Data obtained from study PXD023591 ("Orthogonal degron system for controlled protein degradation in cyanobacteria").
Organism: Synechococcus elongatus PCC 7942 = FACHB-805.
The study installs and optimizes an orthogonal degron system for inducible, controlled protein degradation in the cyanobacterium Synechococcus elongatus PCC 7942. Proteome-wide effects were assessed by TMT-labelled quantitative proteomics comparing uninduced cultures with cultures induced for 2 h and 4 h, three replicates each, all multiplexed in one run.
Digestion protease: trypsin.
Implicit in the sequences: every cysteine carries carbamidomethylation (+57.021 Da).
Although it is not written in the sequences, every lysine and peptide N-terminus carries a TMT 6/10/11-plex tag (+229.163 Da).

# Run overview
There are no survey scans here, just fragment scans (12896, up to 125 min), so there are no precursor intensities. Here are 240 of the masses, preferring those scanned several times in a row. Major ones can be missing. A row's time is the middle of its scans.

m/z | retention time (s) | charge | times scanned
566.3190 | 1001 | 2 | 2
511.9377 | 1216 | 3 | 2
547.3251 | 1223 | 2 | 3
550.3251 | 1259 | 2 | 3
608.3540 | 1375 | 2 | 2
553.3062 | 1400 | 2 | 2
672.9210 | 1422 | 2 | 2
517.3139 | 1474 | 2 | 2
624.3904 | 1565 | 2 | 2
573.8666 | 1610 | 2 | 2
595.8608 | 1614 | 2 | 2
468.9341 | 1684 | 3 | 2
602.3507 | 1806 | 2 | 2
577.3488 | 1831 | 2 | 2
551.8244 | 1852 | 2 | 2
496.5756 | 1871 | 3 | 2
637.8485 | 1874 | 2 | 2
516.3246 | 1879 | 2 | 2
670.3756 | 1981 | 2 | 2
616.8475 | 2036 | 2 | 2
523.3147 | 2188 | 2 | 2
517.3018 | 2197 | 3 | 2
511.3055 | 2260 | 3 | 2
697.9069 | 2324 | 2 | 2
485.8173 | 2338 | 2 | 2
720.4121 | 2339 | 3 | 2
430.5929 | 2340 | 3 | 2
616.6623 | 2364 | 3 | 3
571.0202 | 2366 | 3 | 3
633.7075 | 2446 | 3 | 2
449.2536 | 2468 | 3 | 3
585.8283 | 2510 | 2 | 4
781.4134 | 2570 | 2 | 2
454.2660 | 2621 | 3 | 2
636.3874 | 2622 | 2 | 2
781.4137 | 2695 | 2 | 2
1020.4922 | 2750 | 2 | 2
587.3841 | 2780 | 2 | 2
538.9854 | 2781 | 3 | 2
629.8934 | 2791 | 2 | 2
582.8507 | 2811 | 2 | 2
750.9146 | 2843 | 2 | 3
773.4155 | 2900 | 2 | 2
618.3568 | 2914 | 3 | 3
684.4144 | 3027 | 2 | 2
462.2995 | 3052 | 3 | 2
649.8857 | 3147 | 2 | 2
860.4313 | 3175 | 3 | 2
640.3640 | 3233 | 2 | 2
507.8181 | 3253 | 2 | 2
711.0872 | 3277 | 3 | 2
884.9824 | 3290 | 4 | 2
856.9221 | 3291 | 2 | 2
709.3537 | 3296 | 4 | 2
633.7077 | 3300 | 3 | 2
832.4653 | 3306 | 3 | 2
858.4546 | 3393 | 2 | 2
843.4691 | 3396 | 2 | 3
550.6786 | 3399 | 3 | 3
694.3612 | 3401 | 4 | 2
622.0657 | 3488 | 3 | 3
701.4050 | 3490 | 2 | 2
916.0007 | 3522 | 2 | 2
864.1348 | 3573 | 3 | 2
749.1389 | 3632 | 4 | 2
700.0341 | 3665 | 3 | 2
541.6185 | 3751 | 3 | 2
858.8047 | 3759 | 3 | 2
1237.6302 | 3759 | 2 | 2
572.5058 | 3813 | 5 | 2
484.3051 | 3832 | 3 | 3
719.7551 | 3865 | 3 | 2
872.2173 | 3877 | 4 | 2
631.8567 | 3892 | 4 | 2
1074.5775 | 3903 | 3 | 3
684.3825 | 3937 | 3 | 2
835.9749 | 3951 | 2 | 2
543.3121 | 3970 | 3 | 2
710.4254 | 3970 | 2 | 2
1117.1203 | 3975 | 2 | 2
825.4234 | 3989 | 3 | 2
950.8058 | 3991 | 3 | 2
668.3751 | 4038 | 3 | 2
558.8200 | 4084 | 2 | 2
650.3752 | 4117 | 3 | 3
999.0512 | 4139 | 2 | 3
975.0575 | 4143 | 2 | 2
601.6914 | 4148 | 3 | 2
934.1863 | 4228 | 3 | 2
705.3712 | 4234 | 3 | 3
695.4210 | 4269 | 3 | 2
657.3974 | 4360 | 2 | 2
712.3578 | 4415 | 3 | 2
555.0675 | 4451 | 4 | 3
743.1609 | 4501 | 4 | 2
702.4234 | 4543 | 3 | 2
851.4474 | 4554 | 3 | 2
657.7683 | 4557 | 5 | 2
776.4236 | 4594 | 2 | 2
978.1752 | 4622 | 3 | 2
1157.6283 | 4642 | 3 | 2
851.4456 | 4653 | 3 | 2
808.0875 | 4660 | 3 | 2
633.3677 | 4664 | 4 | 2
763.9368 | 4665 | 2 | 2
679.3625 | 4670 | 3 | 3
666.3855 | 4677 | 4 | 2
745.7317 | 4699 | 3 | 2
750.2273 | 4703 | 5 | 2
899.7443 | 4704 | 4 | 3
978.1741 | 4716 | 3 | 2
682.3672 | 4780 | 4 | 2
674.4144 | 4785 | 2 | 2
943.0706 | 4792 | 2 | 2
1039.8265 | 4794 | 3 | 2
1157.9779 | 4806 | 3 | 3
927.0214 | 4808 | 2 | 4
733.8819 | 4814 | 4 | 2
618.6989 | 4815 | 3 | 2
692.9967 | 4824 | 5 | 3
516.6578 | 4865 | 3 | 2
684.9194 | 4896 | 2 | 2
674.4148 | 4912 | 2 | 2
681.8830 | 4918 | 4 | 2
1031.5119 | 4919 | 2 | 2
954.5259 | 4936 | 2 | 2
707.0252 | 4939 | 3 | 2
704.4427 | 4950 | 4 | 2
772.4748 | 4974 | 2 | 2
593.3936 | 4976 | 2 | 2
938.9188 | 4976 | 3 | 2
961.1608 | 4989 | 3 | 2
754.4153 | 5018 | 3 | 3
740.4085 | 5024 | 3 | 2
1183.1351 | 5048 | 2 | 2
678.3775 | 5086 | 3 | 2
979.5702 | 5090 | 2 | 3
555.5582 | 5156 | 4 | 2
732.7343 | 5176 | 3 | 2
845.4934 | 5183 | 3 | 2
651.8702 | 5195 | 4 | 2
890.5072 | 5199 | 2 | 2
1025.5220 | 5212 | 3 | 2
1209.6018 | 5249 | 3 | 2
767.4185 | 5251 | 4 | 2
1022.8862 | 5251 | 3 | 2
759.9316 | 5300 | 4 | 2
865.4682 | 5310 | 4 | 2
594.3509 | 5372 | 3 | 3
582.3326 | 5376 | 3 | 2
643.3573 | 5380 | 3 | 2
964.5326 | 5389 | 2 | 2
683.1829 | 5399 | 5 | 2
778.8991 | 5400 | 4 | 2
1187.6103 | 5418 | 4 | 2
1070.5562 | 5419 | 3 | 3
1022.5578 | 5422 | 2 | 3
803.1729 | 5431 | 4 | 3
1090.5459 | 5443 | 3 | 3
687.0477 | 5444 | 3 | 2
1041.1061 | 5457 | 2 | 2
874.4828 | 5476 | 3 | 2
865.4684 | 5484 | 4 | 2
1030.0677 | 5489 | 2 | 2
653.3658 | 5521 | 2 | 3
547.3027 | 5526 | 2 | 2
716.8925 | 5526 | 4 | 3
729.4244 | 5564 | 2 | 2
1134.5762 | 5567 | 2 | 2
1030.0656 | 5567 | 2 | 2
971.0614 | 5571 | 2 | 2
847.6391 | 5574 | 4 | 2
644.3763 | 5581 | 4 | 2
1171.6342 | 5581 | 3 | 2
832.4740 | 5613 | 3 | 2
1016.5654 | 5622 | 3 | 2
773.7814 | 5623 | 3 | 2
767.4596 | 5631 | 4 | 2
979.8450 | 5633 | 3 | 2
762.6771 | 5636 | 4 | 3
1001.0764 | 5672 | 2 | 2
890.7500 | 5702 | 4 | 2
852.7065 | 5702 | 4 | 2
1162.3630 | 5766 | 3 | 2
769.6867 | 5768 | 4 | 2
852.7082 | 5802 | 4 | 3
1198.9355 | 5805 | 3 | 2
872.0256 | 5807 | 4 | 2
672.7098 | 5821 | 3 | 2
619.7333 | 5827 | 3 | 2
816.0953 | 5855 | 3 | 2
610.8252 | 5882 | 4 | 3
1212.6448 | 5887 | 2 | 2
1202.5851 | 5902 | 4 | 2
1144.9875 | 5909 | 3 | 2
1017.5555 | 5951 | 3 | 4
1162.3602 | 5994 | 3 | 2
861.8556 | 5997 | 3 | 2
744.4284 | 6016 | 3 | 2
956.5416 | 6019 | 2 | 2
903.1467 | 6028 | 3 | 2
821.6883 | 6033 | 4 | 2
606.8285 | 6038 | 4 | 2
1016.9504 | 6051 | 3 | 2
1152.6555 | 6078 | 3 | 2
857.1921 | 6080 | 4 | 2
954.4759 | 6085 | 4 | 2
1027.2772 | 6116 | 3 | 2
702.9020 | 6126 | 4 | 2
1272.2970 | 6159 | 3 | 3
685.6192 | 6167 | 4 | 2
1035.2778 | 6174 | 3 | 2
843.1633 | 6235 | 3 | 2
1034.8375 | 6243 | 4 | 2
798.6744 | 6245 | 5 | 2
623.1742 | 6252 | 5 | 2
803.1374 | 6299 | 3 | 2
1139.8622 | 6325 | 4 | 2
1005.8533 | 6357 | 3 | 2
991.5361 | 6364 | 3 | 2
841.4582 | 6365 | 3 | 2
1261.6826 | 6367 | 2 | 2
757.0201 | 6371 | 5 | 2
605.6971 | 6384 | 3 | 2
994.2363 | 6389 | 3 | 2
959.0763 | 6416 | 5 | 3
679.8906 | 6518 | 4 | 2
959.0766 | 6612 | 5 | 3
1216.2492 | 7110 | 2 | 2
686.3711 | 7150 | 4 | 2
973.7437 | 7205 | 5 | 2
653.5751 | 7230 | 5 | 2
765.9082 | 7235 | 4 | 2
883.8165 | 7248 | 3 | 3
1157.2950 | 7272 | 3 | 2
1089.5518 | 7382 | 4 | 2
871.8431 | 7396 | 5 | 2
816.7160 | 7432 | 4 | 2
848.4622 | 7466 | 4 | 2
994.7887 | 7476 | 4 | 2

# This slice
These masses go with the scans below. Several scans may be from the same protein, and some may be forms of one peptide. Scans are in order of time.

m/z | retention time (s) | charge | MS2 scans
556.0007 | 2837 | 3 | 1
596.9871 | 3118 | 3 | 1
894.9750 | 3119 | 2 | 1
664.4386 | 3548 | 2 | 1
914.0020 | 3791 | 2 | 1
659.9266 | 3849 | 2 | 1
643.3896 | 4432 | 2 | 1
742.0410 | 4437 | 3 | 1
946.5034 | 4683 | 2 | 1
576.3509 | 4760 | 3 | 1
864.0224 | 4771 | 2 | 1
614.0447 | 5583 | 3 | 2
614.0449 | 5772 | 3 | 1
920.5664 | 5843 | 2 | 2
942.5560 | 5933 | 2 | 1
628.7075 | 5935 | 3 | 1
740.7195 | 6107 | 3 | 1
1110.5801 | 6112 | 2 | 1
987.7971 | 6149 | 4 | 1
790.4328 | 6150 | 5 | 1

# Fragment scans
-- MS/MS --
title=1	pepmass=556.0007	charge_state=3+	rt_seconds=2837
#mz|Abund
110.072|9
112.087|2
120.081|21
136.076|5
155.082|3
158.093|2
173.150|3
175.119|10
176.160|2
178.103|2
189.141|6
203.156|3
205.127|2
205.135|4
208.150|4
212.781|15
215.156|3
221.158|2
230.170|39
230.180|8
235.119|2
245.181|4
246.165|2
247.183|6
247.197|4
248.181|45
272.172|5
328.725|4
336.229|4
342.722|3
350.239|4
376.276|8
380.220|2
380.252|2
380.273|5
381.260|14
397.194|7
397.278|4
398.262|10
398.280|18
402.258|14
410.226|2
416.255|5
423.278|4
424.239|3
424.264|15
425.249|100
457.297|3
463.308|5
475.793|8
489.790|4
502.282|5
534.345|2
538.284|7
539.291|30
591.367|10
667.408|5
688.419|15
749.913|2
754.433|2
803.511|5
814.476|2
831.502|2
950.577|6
Peak annotations: cleaved tag 230.170 | immonium F 120.081 | y5 688.419 | y4 591.367 | y1 376.276 | y2 463.308 | b5^2 416.255 | b4-NH3 667.408 | a5 803.511 | b6^2 489.790 | b4^2 342.722 | y3 534.345 | b5 831.502 | b5-NH3 814.476 | immonium R-NH3 112.087
What it could be: {"RIGQFFPGASK": 0.99}

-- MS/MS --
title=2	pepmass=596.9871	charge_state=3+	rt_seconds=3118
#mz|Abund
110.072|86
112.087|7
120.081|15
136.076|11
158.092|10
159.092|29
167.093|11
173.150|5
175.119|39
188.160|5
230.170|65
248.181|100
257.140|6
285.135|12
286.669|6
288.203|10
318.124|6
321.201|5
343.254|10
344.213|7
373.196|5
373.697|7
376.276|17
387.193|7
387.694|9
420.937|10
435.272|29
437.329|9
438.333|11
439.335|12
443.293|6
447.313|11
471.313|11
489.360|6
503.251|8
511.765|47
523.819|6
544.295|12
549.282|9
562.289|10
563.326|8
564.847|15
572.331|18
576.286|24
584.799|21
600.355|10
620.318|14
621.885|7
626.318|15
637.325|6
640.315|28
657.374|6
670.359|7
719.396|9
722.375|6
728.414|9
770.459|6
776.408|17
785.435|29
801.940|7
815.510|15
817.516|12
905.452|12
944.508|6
Peak annotations: cleaved tag 230.170 | y1 175.119 | b5 785.435 | y7 776.408 | y5 620.318 | y8 905.452 | b2 471.313 | b1 343.254 | b3 600.355 | y1-NH3 158.092 | y4 549.282 | b4 728.414 | immonium R-NH3 112.087 | y2-NH3 318.124
What it could be: {"LQEQGVEGVATLCR": 0.99}

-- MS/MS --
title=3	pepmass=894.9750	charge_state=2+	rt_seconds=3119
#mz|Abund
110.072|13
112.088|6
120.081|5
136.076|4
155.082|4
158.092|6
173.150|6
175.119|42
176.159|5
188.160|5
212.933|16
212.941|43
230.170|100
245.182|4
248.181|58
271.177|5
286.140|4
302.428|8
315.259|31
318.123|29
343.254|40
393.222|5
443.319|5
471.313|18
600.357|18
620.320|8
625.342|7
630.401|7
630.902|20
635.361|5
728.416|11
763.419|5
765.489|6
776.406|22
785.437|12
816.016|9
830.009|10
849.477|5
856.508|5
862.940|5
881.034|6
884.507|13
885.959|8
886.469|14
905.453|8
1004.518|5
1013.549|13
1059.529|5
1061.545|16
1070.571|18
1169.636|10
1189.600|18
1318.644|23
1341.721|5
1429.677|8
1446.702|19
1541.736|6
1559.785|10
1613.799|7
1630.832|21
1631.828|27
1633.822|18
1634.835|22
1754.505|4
Same neutral mass as scan 2, in a different charge state and at about the same time. Recurring here: that scan's b2, b3, b4, b5, y1, y5, y7 and y8.
Peak annotations: cleaved tag 230.170 | y1 175.119 | b1 343.254 | a1 315.259 | y2-NH3 318.123 | y12 1318.644 | y7 776.406 | y13 1446.702 | b3 600.357 | y11 1189.600 | b2 471.313 | b8 1070.571 | y10 1061.545 | precursor-NH3^2 886.469 | b6 884.507 | b7 1013.549 | b5 785.437 | b4 728.416 | b9 1169.636 | y8 905.453 | y13-NH3 1429.677 | y5 620.320 | immonium R-NH3 112.088 | y1-NH3 158.092 | a6 856.508 | y9 1004.518 | a2 443.319 | b11 1341.721 | internal GVE 286.140
What it could be: {"LQEQGVEGVATLCR": 0.99}

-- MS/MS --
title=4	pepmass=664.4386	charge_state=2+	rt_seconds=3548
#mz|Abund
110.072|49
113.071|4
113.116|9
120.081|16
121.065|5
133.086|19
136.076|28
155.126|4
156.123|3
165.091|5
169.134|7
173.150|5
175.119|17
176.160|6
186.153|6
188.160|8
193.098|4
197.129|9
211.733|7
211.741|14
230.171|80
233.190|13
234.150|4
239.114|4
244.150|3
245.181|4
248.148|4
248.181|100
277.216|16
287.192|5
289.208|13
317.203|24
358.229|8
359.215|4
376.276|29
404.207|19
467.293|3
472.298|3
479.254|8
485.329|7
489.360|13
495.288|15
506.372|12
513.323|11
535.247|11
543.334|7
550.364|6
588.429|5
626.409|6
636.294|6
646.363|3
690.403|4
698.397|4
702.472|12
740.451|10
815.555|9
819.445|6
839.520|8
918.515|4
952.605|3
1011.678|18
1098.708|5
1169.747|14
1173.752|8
Peak annotations: cleaved tag 230.171 | y1 376.276 | b1 317.203 | y7 1011.678 | a1 289.208 | y2 489.360 | y4 702.472 | b3 513.323 | b5 740.451 | y5 815.555 | b6 839.520 | a3 485.329 | b4 626.409 | y3 588.429 | b7 952.605
What it could be: {"SPVLNVLK": 0.99}

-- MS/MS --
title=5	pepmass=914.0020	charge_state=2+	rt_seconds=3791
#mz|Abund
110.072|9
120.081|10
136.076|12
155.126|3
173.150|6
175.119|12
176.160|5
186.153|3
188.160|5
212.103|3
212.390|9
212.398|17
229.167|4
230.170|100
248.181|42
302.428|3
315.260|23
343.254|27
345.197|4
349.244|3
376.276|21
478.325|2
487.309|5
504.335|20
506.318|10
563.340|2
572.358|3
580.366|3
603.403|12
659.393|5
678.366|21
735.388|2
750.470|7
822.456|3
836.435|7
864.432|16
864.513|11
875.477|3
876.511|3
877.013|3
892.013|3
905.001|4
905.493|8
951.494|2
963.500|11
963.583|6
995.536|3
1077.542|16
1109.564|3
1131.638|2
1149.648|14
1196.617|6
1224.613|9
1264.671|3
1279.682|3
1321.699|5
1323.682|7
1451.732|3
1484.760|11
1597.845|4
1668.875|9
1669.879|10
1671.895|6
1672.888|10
Peak annotations: cleaved tag 230.170 | b1 343.254 | a1 315.260 | y1 376.276 | b4 678.366 | y2 504.335 | b6 864.432 | b8 1077.542 | y8 1149.648 | y3 603.403 | immonium Y 136.076 | y5 864.513 | y11 1484.760 | b7 963.500 | b2 506.318 | immonium F 120.081 | b9 1224.613 | precursor-NH3^2 905.493 | y4 750.470 | b10 1323.682 | a6 836.435 | a9 1196.617 | y6 963.583 | y2-NH3 487.309 | y10 1321.699 | precursor-H2O^2 905.001 | y9 1264.671 | b11 1451.732 | b3 563.340 | b5 735.388 | a2 478.325 | y8-H2O 1131.638
What it could be: {"IYGDGEVNFVQK": 0.99}

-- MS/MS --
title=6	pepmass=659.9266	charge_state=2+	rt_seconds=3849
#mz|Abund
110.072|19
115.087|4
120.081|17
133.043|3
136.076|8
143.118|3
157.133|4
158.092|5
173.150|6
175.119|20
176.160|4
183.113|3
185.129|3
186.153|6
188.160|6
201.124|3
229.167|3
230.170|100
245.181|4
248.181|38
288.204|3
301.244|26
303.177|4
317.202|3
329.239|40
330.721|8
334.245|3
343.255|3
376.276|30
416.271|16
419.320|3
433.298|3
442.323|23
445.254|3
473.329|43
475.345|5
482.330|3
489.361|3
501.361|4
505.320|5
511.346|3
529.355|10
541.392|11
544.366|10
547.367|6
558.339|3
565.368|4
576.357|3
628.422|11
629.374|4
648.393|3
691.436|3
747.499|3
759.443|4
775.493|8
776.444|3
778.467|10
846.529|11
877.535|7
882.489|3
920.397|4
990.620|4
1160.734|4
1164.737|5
Peak annotations: cleaved tag 230.170 | y2 473.329 | b1 329.239 | y1 376.276 | a1 301.244 | b2 442.323 | immonium F 120.081 | b3 541.392 | b4 628.422 | b6 846.529 | y5 778.467 | y3 544.366 | b5 775.493 | y6 877.535 | y7 990.620 | a5 747.499 | y4 691.436
What it could be: {"VLVSFAPK": 0.99}

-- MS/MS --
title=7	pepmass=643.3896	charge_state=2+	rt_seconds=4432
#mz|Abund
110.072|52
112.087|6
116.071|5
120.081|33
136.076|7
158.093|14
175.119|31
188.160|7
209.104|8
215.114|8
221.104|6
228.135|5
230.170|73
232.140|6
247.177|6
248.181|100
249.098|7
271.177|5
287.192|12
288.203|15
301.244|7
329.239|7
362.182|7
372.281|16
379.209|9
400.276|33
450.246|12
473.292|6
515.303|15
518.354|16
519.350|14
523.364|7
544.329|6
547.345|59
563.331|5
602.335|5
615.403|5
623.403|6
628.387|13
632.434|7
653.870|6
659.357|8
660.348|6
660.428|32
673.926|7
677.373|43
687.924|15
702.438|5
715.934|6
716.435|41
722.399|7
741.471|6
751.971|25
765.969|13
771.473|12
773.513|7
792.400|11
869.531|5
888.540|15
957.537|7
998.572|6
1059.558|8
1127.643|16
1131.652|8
Peak annotations: cleaved tag 230.170 | b2 400.276 | y1 175.119 | a2 372.281 | b3 515.303 | y2 288.203 | y1-NH3 158.093 | b4 628.387 | y6 771.473 | b1 329.239 | y8 957.537 | a1 301.244 | b5 741.471 | b7 998.572 | immonium R-NH3 112.087 | b6 869.531 | y2-NH3 271.177
What it could be: {"VADLLQEIR": 0.99}

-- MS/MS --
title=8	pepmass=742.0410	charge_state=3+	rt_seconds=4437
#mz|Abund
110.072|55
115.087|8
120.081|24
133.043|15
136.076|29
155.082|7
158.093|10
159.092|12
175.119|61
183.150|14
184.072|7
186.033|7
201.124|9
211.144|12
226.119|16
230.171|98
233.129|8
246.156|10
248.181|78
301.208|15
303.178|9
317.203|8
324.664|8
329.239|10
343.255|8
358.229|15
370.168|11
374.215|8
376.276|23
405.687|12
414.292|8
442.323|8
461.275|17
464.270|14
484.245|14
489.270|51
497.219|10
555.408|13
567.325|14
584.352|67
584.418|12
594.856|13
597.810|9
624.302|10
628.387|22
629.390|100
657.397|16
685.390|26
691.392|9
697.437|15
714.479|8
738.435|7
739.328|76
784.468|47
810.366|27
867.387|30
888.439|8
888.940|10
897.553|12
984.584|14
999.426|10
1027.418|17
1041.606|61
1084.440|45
Peak annotations: cleaved tag 230.171 | b4 739.328 | y5 584.352 | y1 175.119 | y10 1041.606 | y7 784.468 | b8 1084.440 | b6 867.387 | b5 810.366 | immonium F 120.081 | b7 1027.418 | immonium C(cam) 133.043 | y6 697.437 | b2 464.270 | y5-NH3 567.325 | y9 984.584 | y8 897.553 | y1-NH3 158.093 | a7 999.426 | b3 624.302 | y2 303.178 | y3 374.215 | b1 317.203
What it could be: {"SFCDAGCGVGSLSLPLAQR": 0.99}

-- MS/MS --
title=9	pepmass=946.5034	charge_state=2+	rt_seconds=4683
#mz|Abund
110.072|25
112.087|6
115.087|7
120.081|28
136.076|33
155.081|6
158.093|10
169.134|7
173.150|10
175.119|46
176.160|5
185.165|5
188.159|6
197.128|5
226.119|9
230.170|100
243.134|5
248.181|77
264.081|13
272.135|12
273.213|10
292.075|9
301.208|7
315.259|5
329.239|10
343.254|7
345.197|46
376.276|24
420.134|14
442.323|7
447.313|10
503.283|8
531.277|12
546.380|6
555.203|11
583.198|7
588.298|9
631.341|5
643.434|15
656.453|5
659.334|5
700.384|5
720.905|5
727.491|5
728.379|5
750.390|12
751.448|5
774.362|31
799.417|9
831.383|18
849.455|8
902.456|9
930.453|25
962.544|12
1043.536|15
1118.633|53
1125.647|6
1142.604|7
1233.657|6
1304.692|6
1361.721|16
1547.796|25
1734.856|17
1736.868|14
Peak annotations: cleaved tag 230.170 | y11 1118.633 | b1 345.197 | y1 175.119 | b5 774.362 | immonium F 120.081 | b7 930.453 | y15 1547.796 | b6 831.383 | y14 1361.721 | b8 1043.536 | b2 531.277 | y2-NH3 272.135 | y9 962.544 | y7 750.390 | y1-NH3 158.093 | a7 902.456 | b3 588.298 | a2 503.283 | y8 849.455 | b9 1142.604 | immonium R-NH3 112.087 | y12 1233.657 | y13 1304.692 | b4 659.334 | a4 631.341
What it could be: {"DWGADGVIVGSAFVNR": 0.99}

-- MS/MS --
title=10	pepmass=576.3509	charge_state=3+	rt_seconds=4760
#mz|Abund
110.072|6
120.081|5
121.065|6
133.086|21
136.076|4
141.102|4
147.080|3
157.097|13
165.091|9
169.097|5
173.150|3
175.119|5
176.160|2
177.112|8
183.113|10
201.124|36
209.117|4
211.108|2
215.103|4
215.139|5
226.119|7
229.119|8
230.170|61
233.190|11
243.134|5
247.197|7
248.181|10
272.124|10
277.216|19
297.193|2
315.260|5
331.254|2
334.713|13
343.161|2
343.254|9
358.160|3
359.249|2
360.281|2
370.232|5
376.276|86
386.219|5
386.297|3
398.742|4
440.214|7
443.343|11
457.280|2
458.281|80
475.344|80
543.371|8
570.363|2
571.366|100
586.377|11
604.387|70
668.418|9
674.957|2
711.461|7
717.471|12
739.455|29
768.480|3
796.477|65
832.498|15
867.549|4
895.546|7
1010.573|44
Peak annotations: b3 571.366 | y1 376.276 | b2 458.281 | y2 475.344 | y3 604.387 | b6 796.477 | cleaved tag 230.170 | b8 1010.573 | internal DL-CO 201.124 | b5 739.455 | y5 832.498 | internal GV 157.097 | y4 717.471 | y3-H2O 586.377 | internal GVD 272.124 | b4 668.418 | b1 343.254 | a3 543.371 | internal DL 229.119 | internal PAG 226.119 | internal PAGVD 440.214 | b7 895.546 | a5 711.461 | internal PA 169.097 | a1 315.260 | internal IE-CO 215.139 | internal IE 243.134 | internal VD 215.103 | a7 867.549 | internal PA-CO 141.102 | a6 768.480 | internal DIE 358.160 | internal AGVD 343.161 | y6-H2O^2 457.280 | y1-NH3 359.249
What it could be: {"LDLPAGVDIEVK": 0.99}

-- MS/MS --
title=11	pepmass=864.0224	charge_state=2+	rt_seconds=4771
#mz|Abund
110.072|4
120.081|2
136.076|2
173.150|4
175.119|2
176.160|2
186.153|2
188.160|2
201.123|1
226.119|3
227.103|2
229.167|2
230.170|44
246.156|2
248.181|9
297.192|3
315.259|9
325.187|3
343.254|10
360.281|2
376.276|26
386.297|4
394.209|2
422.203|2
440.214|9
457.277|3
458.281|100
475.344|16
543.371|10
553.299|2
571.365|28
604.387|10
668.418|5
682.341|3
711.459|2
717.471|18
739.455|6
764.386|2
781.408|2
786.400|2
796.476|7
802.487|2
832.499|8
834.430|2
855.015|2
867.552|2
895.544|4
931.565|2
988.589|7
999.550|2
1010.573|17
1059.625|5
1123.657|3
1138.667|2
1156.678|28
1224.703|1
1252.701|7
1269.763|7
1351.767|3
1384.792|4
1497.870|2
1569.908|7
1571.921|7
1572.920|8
Same neutral mass as scan 10, in a different charge state and at about the same time. Shared peaks include scan 10's b6, b7, b8, y1, y2, y3, y4 and y5.
Peak annotations: b2 458.281 | cleaved tag 230.170 | b3 571.365 | y9 1156.678 | y1 376.276 | y4 717.471 | b8 1010.573 | y2 475.344 | y3 604.387 | b1 343.254 | a3 543.371 | a1 315.259 | internal PAGVD 440.214 | y5 832.499 | y10 1269.763 | b6 796.476 | b10 1252.701 | y7 988.589 | b5 739.455 | y8 1059.625 | b4 668.418 | y11 1384.792 | b7 895.544 | internal PAGV 325.187 | b9 1123.657 | y6-H2O^2 457.277 | b11 1351.767 | internal PAG 226.119 | y6 931.565 | precursor-H2O^2 855.015 | internal PAGVDI 553.299 | a7 867.552 | y9-H2O 1138.667 | a5 711.459 | a10 1224.703
What it could be: {"LDLPAGVDIEVK": 0.99}

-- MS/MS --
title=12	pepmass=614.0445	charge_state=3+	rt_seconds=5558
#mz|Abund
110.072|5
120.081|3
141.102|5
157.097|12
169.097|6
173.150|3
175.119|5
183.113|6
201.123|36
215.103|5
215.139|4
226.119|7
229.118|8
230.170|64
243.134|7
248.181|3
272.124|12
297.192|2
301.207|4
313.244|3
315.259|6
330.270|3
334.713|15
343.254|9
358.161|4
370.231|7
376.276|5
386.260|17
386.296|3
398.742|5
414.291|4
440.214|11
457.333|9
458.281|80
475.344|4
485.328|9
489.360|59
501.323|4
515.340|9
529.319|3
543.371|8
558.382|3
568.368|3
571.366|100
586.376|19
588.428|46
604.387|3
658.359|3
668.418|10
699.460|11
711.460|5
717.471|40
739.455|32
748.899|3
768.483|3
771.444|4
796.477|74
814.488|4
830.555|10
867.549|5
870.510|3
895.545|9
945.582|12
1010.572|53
Against scan 10, this peptide measures about 113.08 Da heavier. Shared peaks include that scan's b1, b2, b3, b4, b5, b6, b7 and b8. Moved by the same mass: scan 10's y1 to 489.360 (y2 here), y2 to 588.428 (y3 here), y3 to 717.471 (y4 here), y4 to 830.555 (y5 here), y5 to 945.582 (y6 here).
Peak annotations: b3 571.366 | b2 458.281 | b6 796.477 | cleaved tag 230.170 | y2 489.360 | b8 1010.572 | y3 588.428 | y4 717.471 | internal DL-CO 201.123 | b5 739.455 | internal EVK 586.376 | internal GVD 272.124 | internal GV 157.097 | y6 945.582 | y4-H2O 699.460 | internal PAGVD 440.214 | y5 830.555 | b4 668.418 | b7 895.545 | internal VK 457.333 | b1 343.254 | a3 543.371 | internal DL 229.118 | internal PAG 226.119 | internal IE 243.134 | internal PA 169.097 | a1 315.259 | a5 711.460 | a7 867.549 | internal PA-CO 141.102 | internal VD 215.103 | internal IE-CO 215.139 | internal DIE 358.161 | a6 768.483 | internal EVK-H2O 568.368
What it could be: {"LDLPAGVDIEVKL": 0.99}

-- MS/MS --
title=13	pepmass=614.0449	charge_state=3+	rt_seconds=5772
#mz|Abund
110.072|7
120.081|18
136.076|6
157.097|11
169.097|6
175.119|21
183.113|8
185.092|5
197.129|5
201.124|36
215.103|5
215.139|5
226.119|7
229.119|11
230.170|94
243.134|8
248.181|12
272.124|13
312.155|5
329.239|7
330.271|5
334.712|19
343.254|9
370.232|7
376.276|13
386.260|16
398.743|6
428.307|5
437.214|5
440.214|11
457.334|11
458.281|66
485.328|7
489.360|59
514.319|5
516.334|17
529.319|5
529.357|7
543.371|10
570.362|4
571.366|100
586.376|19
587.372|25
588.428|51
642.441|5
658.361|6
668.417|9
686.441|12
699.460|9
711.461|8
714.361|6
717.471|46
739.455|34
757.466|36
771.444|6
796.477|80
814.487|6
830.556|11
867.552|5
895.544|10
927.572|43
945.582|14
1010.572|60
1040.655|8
The same precursor as scan 12, but 4 min later. Shared peaks include that scan's b6, b7, b8, y2, y3, y4, y5 and y6.
Peak annotations: b3 571.366 | cleaved tag 230.170 | b6 796.477 | b2 458.281 | b8 1010.572 | y2 489.360 | y3 588.428 | y4 717.471 | y6-H2O 927.572 | internal DL-CO 201.124 | b5 739.455 | internal EVK 586.376 | y6 945.582 | internal GVD 272.124 | internal GV 157.097 | internal PAGVD 440.214 | internal DL 229.119 | y5 830.556 | internal VK 457.334 | a3 543.371 | b7 895.544 | y4-H2O 699.460 | b1 343.254 | b4 668.417 | a5 711.461 | internal IE 243.134 | internal PAG 226.119 | internal PA 169.097 | internal IE-CO 215.139 | internal VD 215.103 | a7 867.552 | y7-NH3^2 514.319
What it could be: {"LDLPAGVDIEVKL": 0.99}

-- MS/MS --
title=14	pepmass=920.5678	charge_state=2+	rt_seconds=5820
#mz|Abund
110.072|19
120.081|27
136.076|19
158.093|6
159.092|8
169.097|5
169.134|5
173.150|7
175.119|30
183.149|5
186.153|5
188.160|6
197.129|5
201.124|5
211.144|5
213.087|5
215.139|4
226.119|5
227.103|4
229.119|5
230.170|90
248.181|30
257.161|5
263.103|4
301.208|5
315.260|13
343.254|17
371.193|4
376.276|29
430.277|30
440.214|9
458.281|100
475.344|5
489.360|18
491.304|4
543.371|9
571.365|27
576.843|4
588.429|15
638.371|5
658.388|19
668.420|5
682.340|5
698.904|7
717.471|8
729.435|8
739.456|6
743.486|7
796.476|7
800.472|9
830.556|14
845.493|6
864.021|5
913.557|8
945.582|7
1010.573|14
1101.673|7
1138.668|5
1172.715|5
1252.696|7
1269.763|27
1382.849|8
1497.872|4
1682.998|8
Same neutral mass as scan 13, at another charge. The peaks in common include scan 13's b5, b6, b8, y2, y3, y4, y5 and y6.
Peak annotations: b2 458.281 | cleaved tag 230.170 | b3 571.365 | y10 1269.763 | y2 489.360 | b1 343.254 | y3 588.429 | y5 830.556 | b8 1010.573 | a1 315.260 | a3 543.371 | internal PAGVD 440.214 | y4 717.471 | y11 1382.849 | b10 1252.696 | b6 796.476 | y8 1101.673 | y6 945.582 | b5 739.456 | internal PAG 226.119 | y9 1172.715 | b4 668.420 | y12 1497.872
What it could be: {"LDLPAGVDIEVKL": 0.99}

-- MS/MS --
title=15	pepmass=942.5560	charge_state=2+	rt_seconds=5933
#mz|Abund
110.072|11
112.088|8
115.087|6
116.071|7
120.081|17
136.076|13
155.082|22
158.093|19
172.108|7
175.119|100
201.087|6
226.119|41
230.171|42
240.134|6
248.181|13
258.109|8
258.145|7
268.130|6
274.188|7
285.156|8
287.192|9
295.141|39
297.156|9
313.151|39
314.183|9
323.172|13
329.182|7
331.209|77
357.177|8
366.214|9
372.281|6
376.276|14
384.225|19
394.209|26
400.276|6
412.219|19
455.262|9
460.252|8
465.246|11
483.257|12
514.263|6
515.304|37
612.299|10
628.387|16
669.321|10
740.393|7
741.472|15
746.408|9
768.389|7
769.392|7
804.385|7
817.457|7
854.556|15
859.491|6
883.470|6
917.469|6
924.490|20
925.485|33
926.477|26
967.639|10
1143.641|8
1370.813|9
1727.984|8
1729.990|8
Peak annotations: y1 175.119 | cleaved tag 230.171 | b3 515.304 | y1-NH3 158.093 | b4 628.387 | b5 741.472 | b6 854.556 | b7 967.639 | b1 287.192 | immonium R-NH3 112.088 | y11 1143.641 | internal APTS 357.177 | y8 804.385 | y9 917.469 | b2 400.276 | a2 372.281
What it could be: {"GIDLILLIAPTSSADR": 0.99}

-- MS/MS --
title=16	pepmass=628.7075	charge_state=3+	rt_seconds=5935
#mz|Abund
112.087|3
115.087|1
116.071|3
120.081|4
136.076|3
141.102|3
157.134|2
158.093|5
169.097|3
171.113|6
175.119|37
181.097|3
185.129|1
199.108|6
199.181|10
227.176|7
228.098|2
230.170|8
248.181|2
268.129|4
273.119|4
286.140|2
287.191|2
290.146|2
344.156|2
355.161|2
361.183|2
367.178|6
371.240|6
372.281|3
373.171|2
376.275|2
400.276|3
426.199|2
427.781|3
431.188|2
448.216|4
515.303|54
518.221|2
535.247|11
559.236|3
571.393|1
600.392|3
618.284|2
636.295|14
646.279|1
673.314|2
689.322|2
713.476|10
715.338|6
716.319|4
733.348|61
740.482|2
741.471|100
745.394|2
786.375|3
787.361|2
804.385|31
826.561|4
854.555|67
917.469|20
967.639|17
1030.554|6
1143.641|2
Same neutral mass as scan 15, at another charge and at about the same time. The peaks in common include that scan's b3, b5, b6, b7, y1, y8, y9 and y11.
Peak annotations: b5 741.471 | b6 854.555 | y7 733.348 | b3 515.303 | y1 175.119 | y8 804.385 | y9 917.469 | b7 967.639 | y6 636.295 | y5 535.247 | internal LI-CO 199.181 | a5 713.476 | cleaved tag 230.170 | internal LI 227.176 | y10 1030.554 | internal PT-CO 171.113 | y7^2 367.178 | y7-H2O 715.338 | internal PT 199.108 | y1-NH3 158.093 | a6 826.561 | y7-NH3 716.319 | y4 448.216 | y5^2 268.129 | y2-NH3 273.119 | y3^2 181.097 | b2 400.276 | internal PTSSAD 559.236 | a2 372.281 | internal AP-CO 141.102 | immonium R-NH3 112.087 | y8-H2O 786.375 | internal AP 169.097 | y5-NH3 518.221 | y3 361.183 | y11 1143.641 | b1 287.191 | y3-NH3 344.156 | internal IA-CO 157.134 | internal PTSS 373.171 | y2 290.146 | y6-H2O 618.284 | y4-NH3 431.188 | internal PTS 286.140 | y8-NH3 787.361 | internal IA 185.129
What it could be: {"GIDLILLIAPTSSADR": 0.99}

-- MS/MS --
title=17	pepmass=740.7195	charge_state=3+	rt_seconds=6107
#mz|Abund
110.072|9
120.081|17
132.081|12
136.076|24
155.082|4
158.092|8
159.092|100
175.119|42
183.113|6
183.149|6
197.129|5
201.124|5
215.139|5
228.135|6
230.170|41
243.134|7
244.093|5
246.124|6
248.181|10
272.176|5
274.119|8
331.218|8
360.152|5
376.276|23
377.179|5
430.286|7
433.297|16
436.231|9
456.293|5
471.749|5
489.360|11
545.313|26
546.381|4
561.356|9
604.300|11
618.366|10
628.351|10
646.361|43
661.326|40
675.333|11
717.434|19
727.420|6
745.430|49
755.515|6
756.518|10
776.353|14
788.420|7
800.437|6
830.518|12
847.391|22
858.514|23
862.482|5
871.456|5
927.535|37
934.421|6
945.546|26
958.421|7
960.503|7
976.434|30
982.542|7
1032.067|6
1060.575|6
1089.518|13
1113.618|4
Peak annotations: immonium W 159.092 | b5 745.430 | b4 646.361 | y1 175.119 | cleaved tag 230.170 | y6 661.326 | b7-H2O 927.535 | y9 976.434 | b3 545.313 | b7 945.546 | b6 858.514 | y8 847.391 | a5 717.434 | y7 776.353 | y10 1089.518 | a6 830.518 | y5 604.300 | a4 618.366 | b4-H2O 628.351 | y1-NH3 158.092 | b1 331.218 | internal SW 274.119 | b2 430.286 | y9-H2O 958.421 | internal LE 243.134 | internal SW-CO 246.124 | internal NL 228.135 | b5-H2O 727.420 | internal TV-H2O 183.113 | internal LE-CO 215.139 | y3 377.179 | internal TV 201.124 | internal ADG 244.093 | y3-NH3 360.152 | b8-H2O 1113.618
What it could be: {"TVDTVLSWLEADGNLSDR": 0.99}

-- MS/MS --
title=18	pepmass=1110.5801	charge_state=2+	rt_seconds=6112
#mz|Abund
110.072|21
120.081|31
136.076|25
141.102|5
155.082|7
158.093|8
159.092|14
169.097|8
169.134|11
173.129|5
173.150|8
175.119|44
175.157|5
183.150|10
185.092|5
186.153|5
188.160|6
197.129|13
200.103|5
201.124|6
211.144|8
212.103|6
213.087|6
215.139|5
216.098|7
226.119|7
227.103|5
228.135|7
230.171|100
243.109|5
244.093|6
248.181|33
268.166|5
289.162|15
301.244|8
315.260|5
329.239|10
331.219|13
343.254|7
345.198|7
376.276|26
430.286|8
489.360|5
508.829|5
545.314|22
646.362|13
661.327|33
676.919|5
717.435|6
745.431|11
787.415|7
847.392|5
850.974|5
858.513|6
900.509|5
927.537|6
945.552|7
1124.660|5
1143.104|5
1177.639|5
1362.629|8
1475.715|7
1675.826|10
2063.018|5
Same neutral mass as scan 17, in a different charge state and at about the same time. Shared peaks include that scan's b3, b4, b5, b6, b7, y1, y6 and y8.
Peak annotations: cleaved tag 230.171 | y1 175.119 | y6 661.327 | b3 545.314 | immonium W 159.092 | b4 646.362 | b1 331.219 | b5 745.431 | y15 1675.826 | b2 430.286 | y12 1362.629 | y1-NH3 158.093 | y13 1475.715 | b7 945.552 | a5 717.435 | b6 858.513 | internal ADG 244.093 | b7-H2O 927.537 | y8 847.392
What it could be: {"TVDTVLSWLEADGNLSDR": 0.90}

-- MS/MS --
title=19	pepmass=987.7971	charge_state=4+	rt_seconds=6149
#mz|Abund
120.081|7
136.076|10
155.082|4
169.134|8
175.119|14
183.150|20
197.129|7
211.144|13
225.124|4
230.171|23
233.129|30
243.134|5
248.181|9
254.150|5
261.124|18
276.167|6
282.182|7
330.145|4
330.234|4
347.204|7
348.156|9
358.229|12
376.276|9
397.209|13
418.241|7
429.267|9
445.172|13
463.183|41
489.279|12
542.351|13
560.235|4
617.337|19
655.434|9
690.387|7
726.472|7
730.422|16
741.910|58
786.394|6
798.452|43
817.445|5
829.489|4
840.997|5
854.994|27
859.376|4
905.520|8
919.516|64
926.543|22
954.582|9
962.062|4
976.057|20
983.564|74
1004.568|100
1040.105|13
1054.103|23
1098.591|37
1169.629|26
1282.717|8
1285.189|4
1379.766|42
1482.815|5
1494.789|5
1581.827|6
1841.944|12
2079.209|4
Peak annotations: b17^2 1004.568 | y10 983.564 | b15^2 919.516 | b12^2 741.910 | b13^2 798.452 | y14 1379.766 | internal PYSD 463.183 | y11 1098.591 | internal PY-CO 233.129 | b14^2 854.994 | y12 1169.629 | cleaved tag 230.171 | b18^2 1054.103 | y9 926.543 | b16^2 976.057 | internal PL-CO 183.150 | y6 617.337 | internal PY 261.124 | y7 730.422 | y1 175.119 | internal PL 211.144 | internal DPLA 397.209 | b3 542.351 | y18 1841.944 | b1 358.229 | y5 489.279 | immonium Y 136.076 | b4 655.434 | internal PYS 348.156 | b2 429.267 | b7 954.582 | y13 1282.717 | internal VP-CO 169.134 | b5 726.472 | y4 418.241 | internal PLA 282.182 | y14^2 690.387 | y3 347.204 | internal VP 197.129 | y16 1581.827 | y2 276.167 | b12 1482.815 | internal GVP 254.150 | internal IE 243.134 | y15 1494.789 | internal GP 155.082 | internal PYS-H2O 330.145 | internal PYSDP 560.235 | internal IE-H2O 225.124 | b22^2 1285.189 | a1 330.234 | y8 829.489
What it could be: {"QALLALDREGADLIELGVPYSDPLADGPVIQAAATR": 0.90}

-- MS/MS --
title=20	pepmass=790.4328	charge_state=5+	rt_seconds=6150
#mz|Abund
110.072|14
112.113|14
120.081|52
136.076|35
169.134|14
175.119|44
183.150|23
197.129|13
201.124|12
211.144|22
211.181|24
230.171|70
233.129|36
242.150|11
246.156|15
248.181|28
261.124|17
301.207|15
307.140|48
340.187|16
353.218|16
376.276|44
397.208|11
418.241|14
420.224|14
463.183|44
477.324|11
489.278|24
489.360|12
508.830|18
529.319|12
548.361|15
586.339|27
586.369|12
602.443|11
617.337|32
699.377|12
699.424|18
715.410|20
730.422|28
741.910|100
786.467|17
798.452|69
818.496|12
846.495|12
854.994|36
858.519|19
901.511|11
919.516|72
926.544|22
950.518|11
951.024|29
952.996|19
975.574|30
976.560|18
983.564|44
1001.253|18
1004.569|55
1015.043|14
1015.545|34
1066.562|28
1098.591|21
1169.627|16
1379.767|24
Same neutral mass as scan 19, at another charge and at about the same time. The peaks in common include that scan's y5, y6, y7, y9, y10, y11, y12 and y14.
Peak annotations: b12^2 741.910 | b15^2 919.516 | cleaved tag 230.171 | b13^2 798.452 | b17^2 1004.569 | internal PYSD 463.183 | y1 175.119 | y10 983.564 | b14^2 854.994 | immonium Y 136.076 | y6 617.337 | y7 730.422 | y14 1379.767 | y5 489.278 | y9 926.544 | y11 1098.591 | y12 1169.627 | y4 418.241 | internal DPLA 397.208
What it could be: {"QALLALDREGADLIELGVPYSDPLADGPVIQAAATR": 0.90}
Further peaks fit a co-eluting peptide: DLLQFVSDRPAISLDEVESVEAIVQR [z=4] - y5 586.369 | b4 699.424 | y6 715.410 | b5 846.495 | y8 901.511

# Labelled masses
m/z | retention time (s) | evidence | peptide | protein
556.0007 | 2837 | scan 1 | RIGQFFPGASK | Magnesium protoporphyrin IX methyltransferase (Q8GMR1)
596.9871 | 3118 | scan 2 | LQEQGVEGVATLCR | trpA
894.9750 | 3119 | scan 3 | LQEQGVEGVATLCR | trpA
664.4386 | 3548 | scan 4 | SPVLNVLK | Magnesium protoporphyrin IX methyltransferase (Q8GMR1)
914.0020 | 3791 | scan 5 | IYGDGEVNFVQK | Magnesium protoporphyrin IX methyltransferase (Q8GMR1)
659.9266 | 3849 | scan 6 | VLVSFAPK | Magnesium protoporphyrin IX methyltransferase (Q8GMR1)
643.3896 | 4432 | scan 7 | VADLLQEIR | trpA
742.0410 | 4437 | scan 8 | SFCDAGCGVGSLSLPLAQR | Magnesium protoporphyrin IX methyltransferase (Q8GMR1)
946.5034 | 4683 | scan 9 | DWGADGVIVGSAFVNR | trpA
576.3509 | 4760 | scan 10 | LDLPAGVDIEVK | rpsJ
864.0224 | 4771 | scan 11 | LDLPAGVDIEVK | rpsJ
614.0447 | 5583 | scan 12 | LDLPAGVDIEVKL | rpsJ
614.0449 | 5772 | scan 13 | LDLPAGVDIEVKL | rpsJ
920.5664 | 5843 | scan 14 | LDLPAGVDIEVKL | rpsJ
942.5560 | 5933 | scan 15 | GIDLILLIAPTSSADR | trpA
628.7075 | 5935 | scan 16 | GIDLILLIAPTSSADR | trpA
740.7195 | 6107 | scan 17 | TVDTVLSWLEADGNLSDR | Magnesium protoporphyrin IX methyltransferase (Q8GMR1)
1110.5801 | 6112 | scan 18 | TVDTVLSWLEADGNLSDR | Magnesium protoporphyrin IX methyltransferase (Q8GMR1)
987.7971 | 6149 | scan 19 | QALLALDREGADLIELGVPYSDPLADGPVIQAAATR | trpA
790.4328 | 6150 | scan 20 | QALLALDREGADLIELGVPYSDPLADGPVIQAAATR | trpA

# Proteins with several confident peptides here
- Scans 1, 4, 5, 6, 8, 17 and 18: 6 peptides of Magnesium protoporphyrin IX methyltransferase (sek0031, Q8GMR1). These scans cover residues 25-36, 45-81 and 158-184 of its 239 residues.
- Scans 2, 3, 7, 9, 15, 16, 19 and 20: 5 peptides of Tryptophan synthase alpha chain (trpA, Q31R76). These scans cover residues 35-70, 146-161, 192-200 and 224-253 of its 266 residues.
- Scans 10, 11, 12, 13 and 14: 2 peptides of Small ribosomal subunit protein uS10 (rpsJ, Q31PV6). These scans cover residues 93-105 of its 105 residues.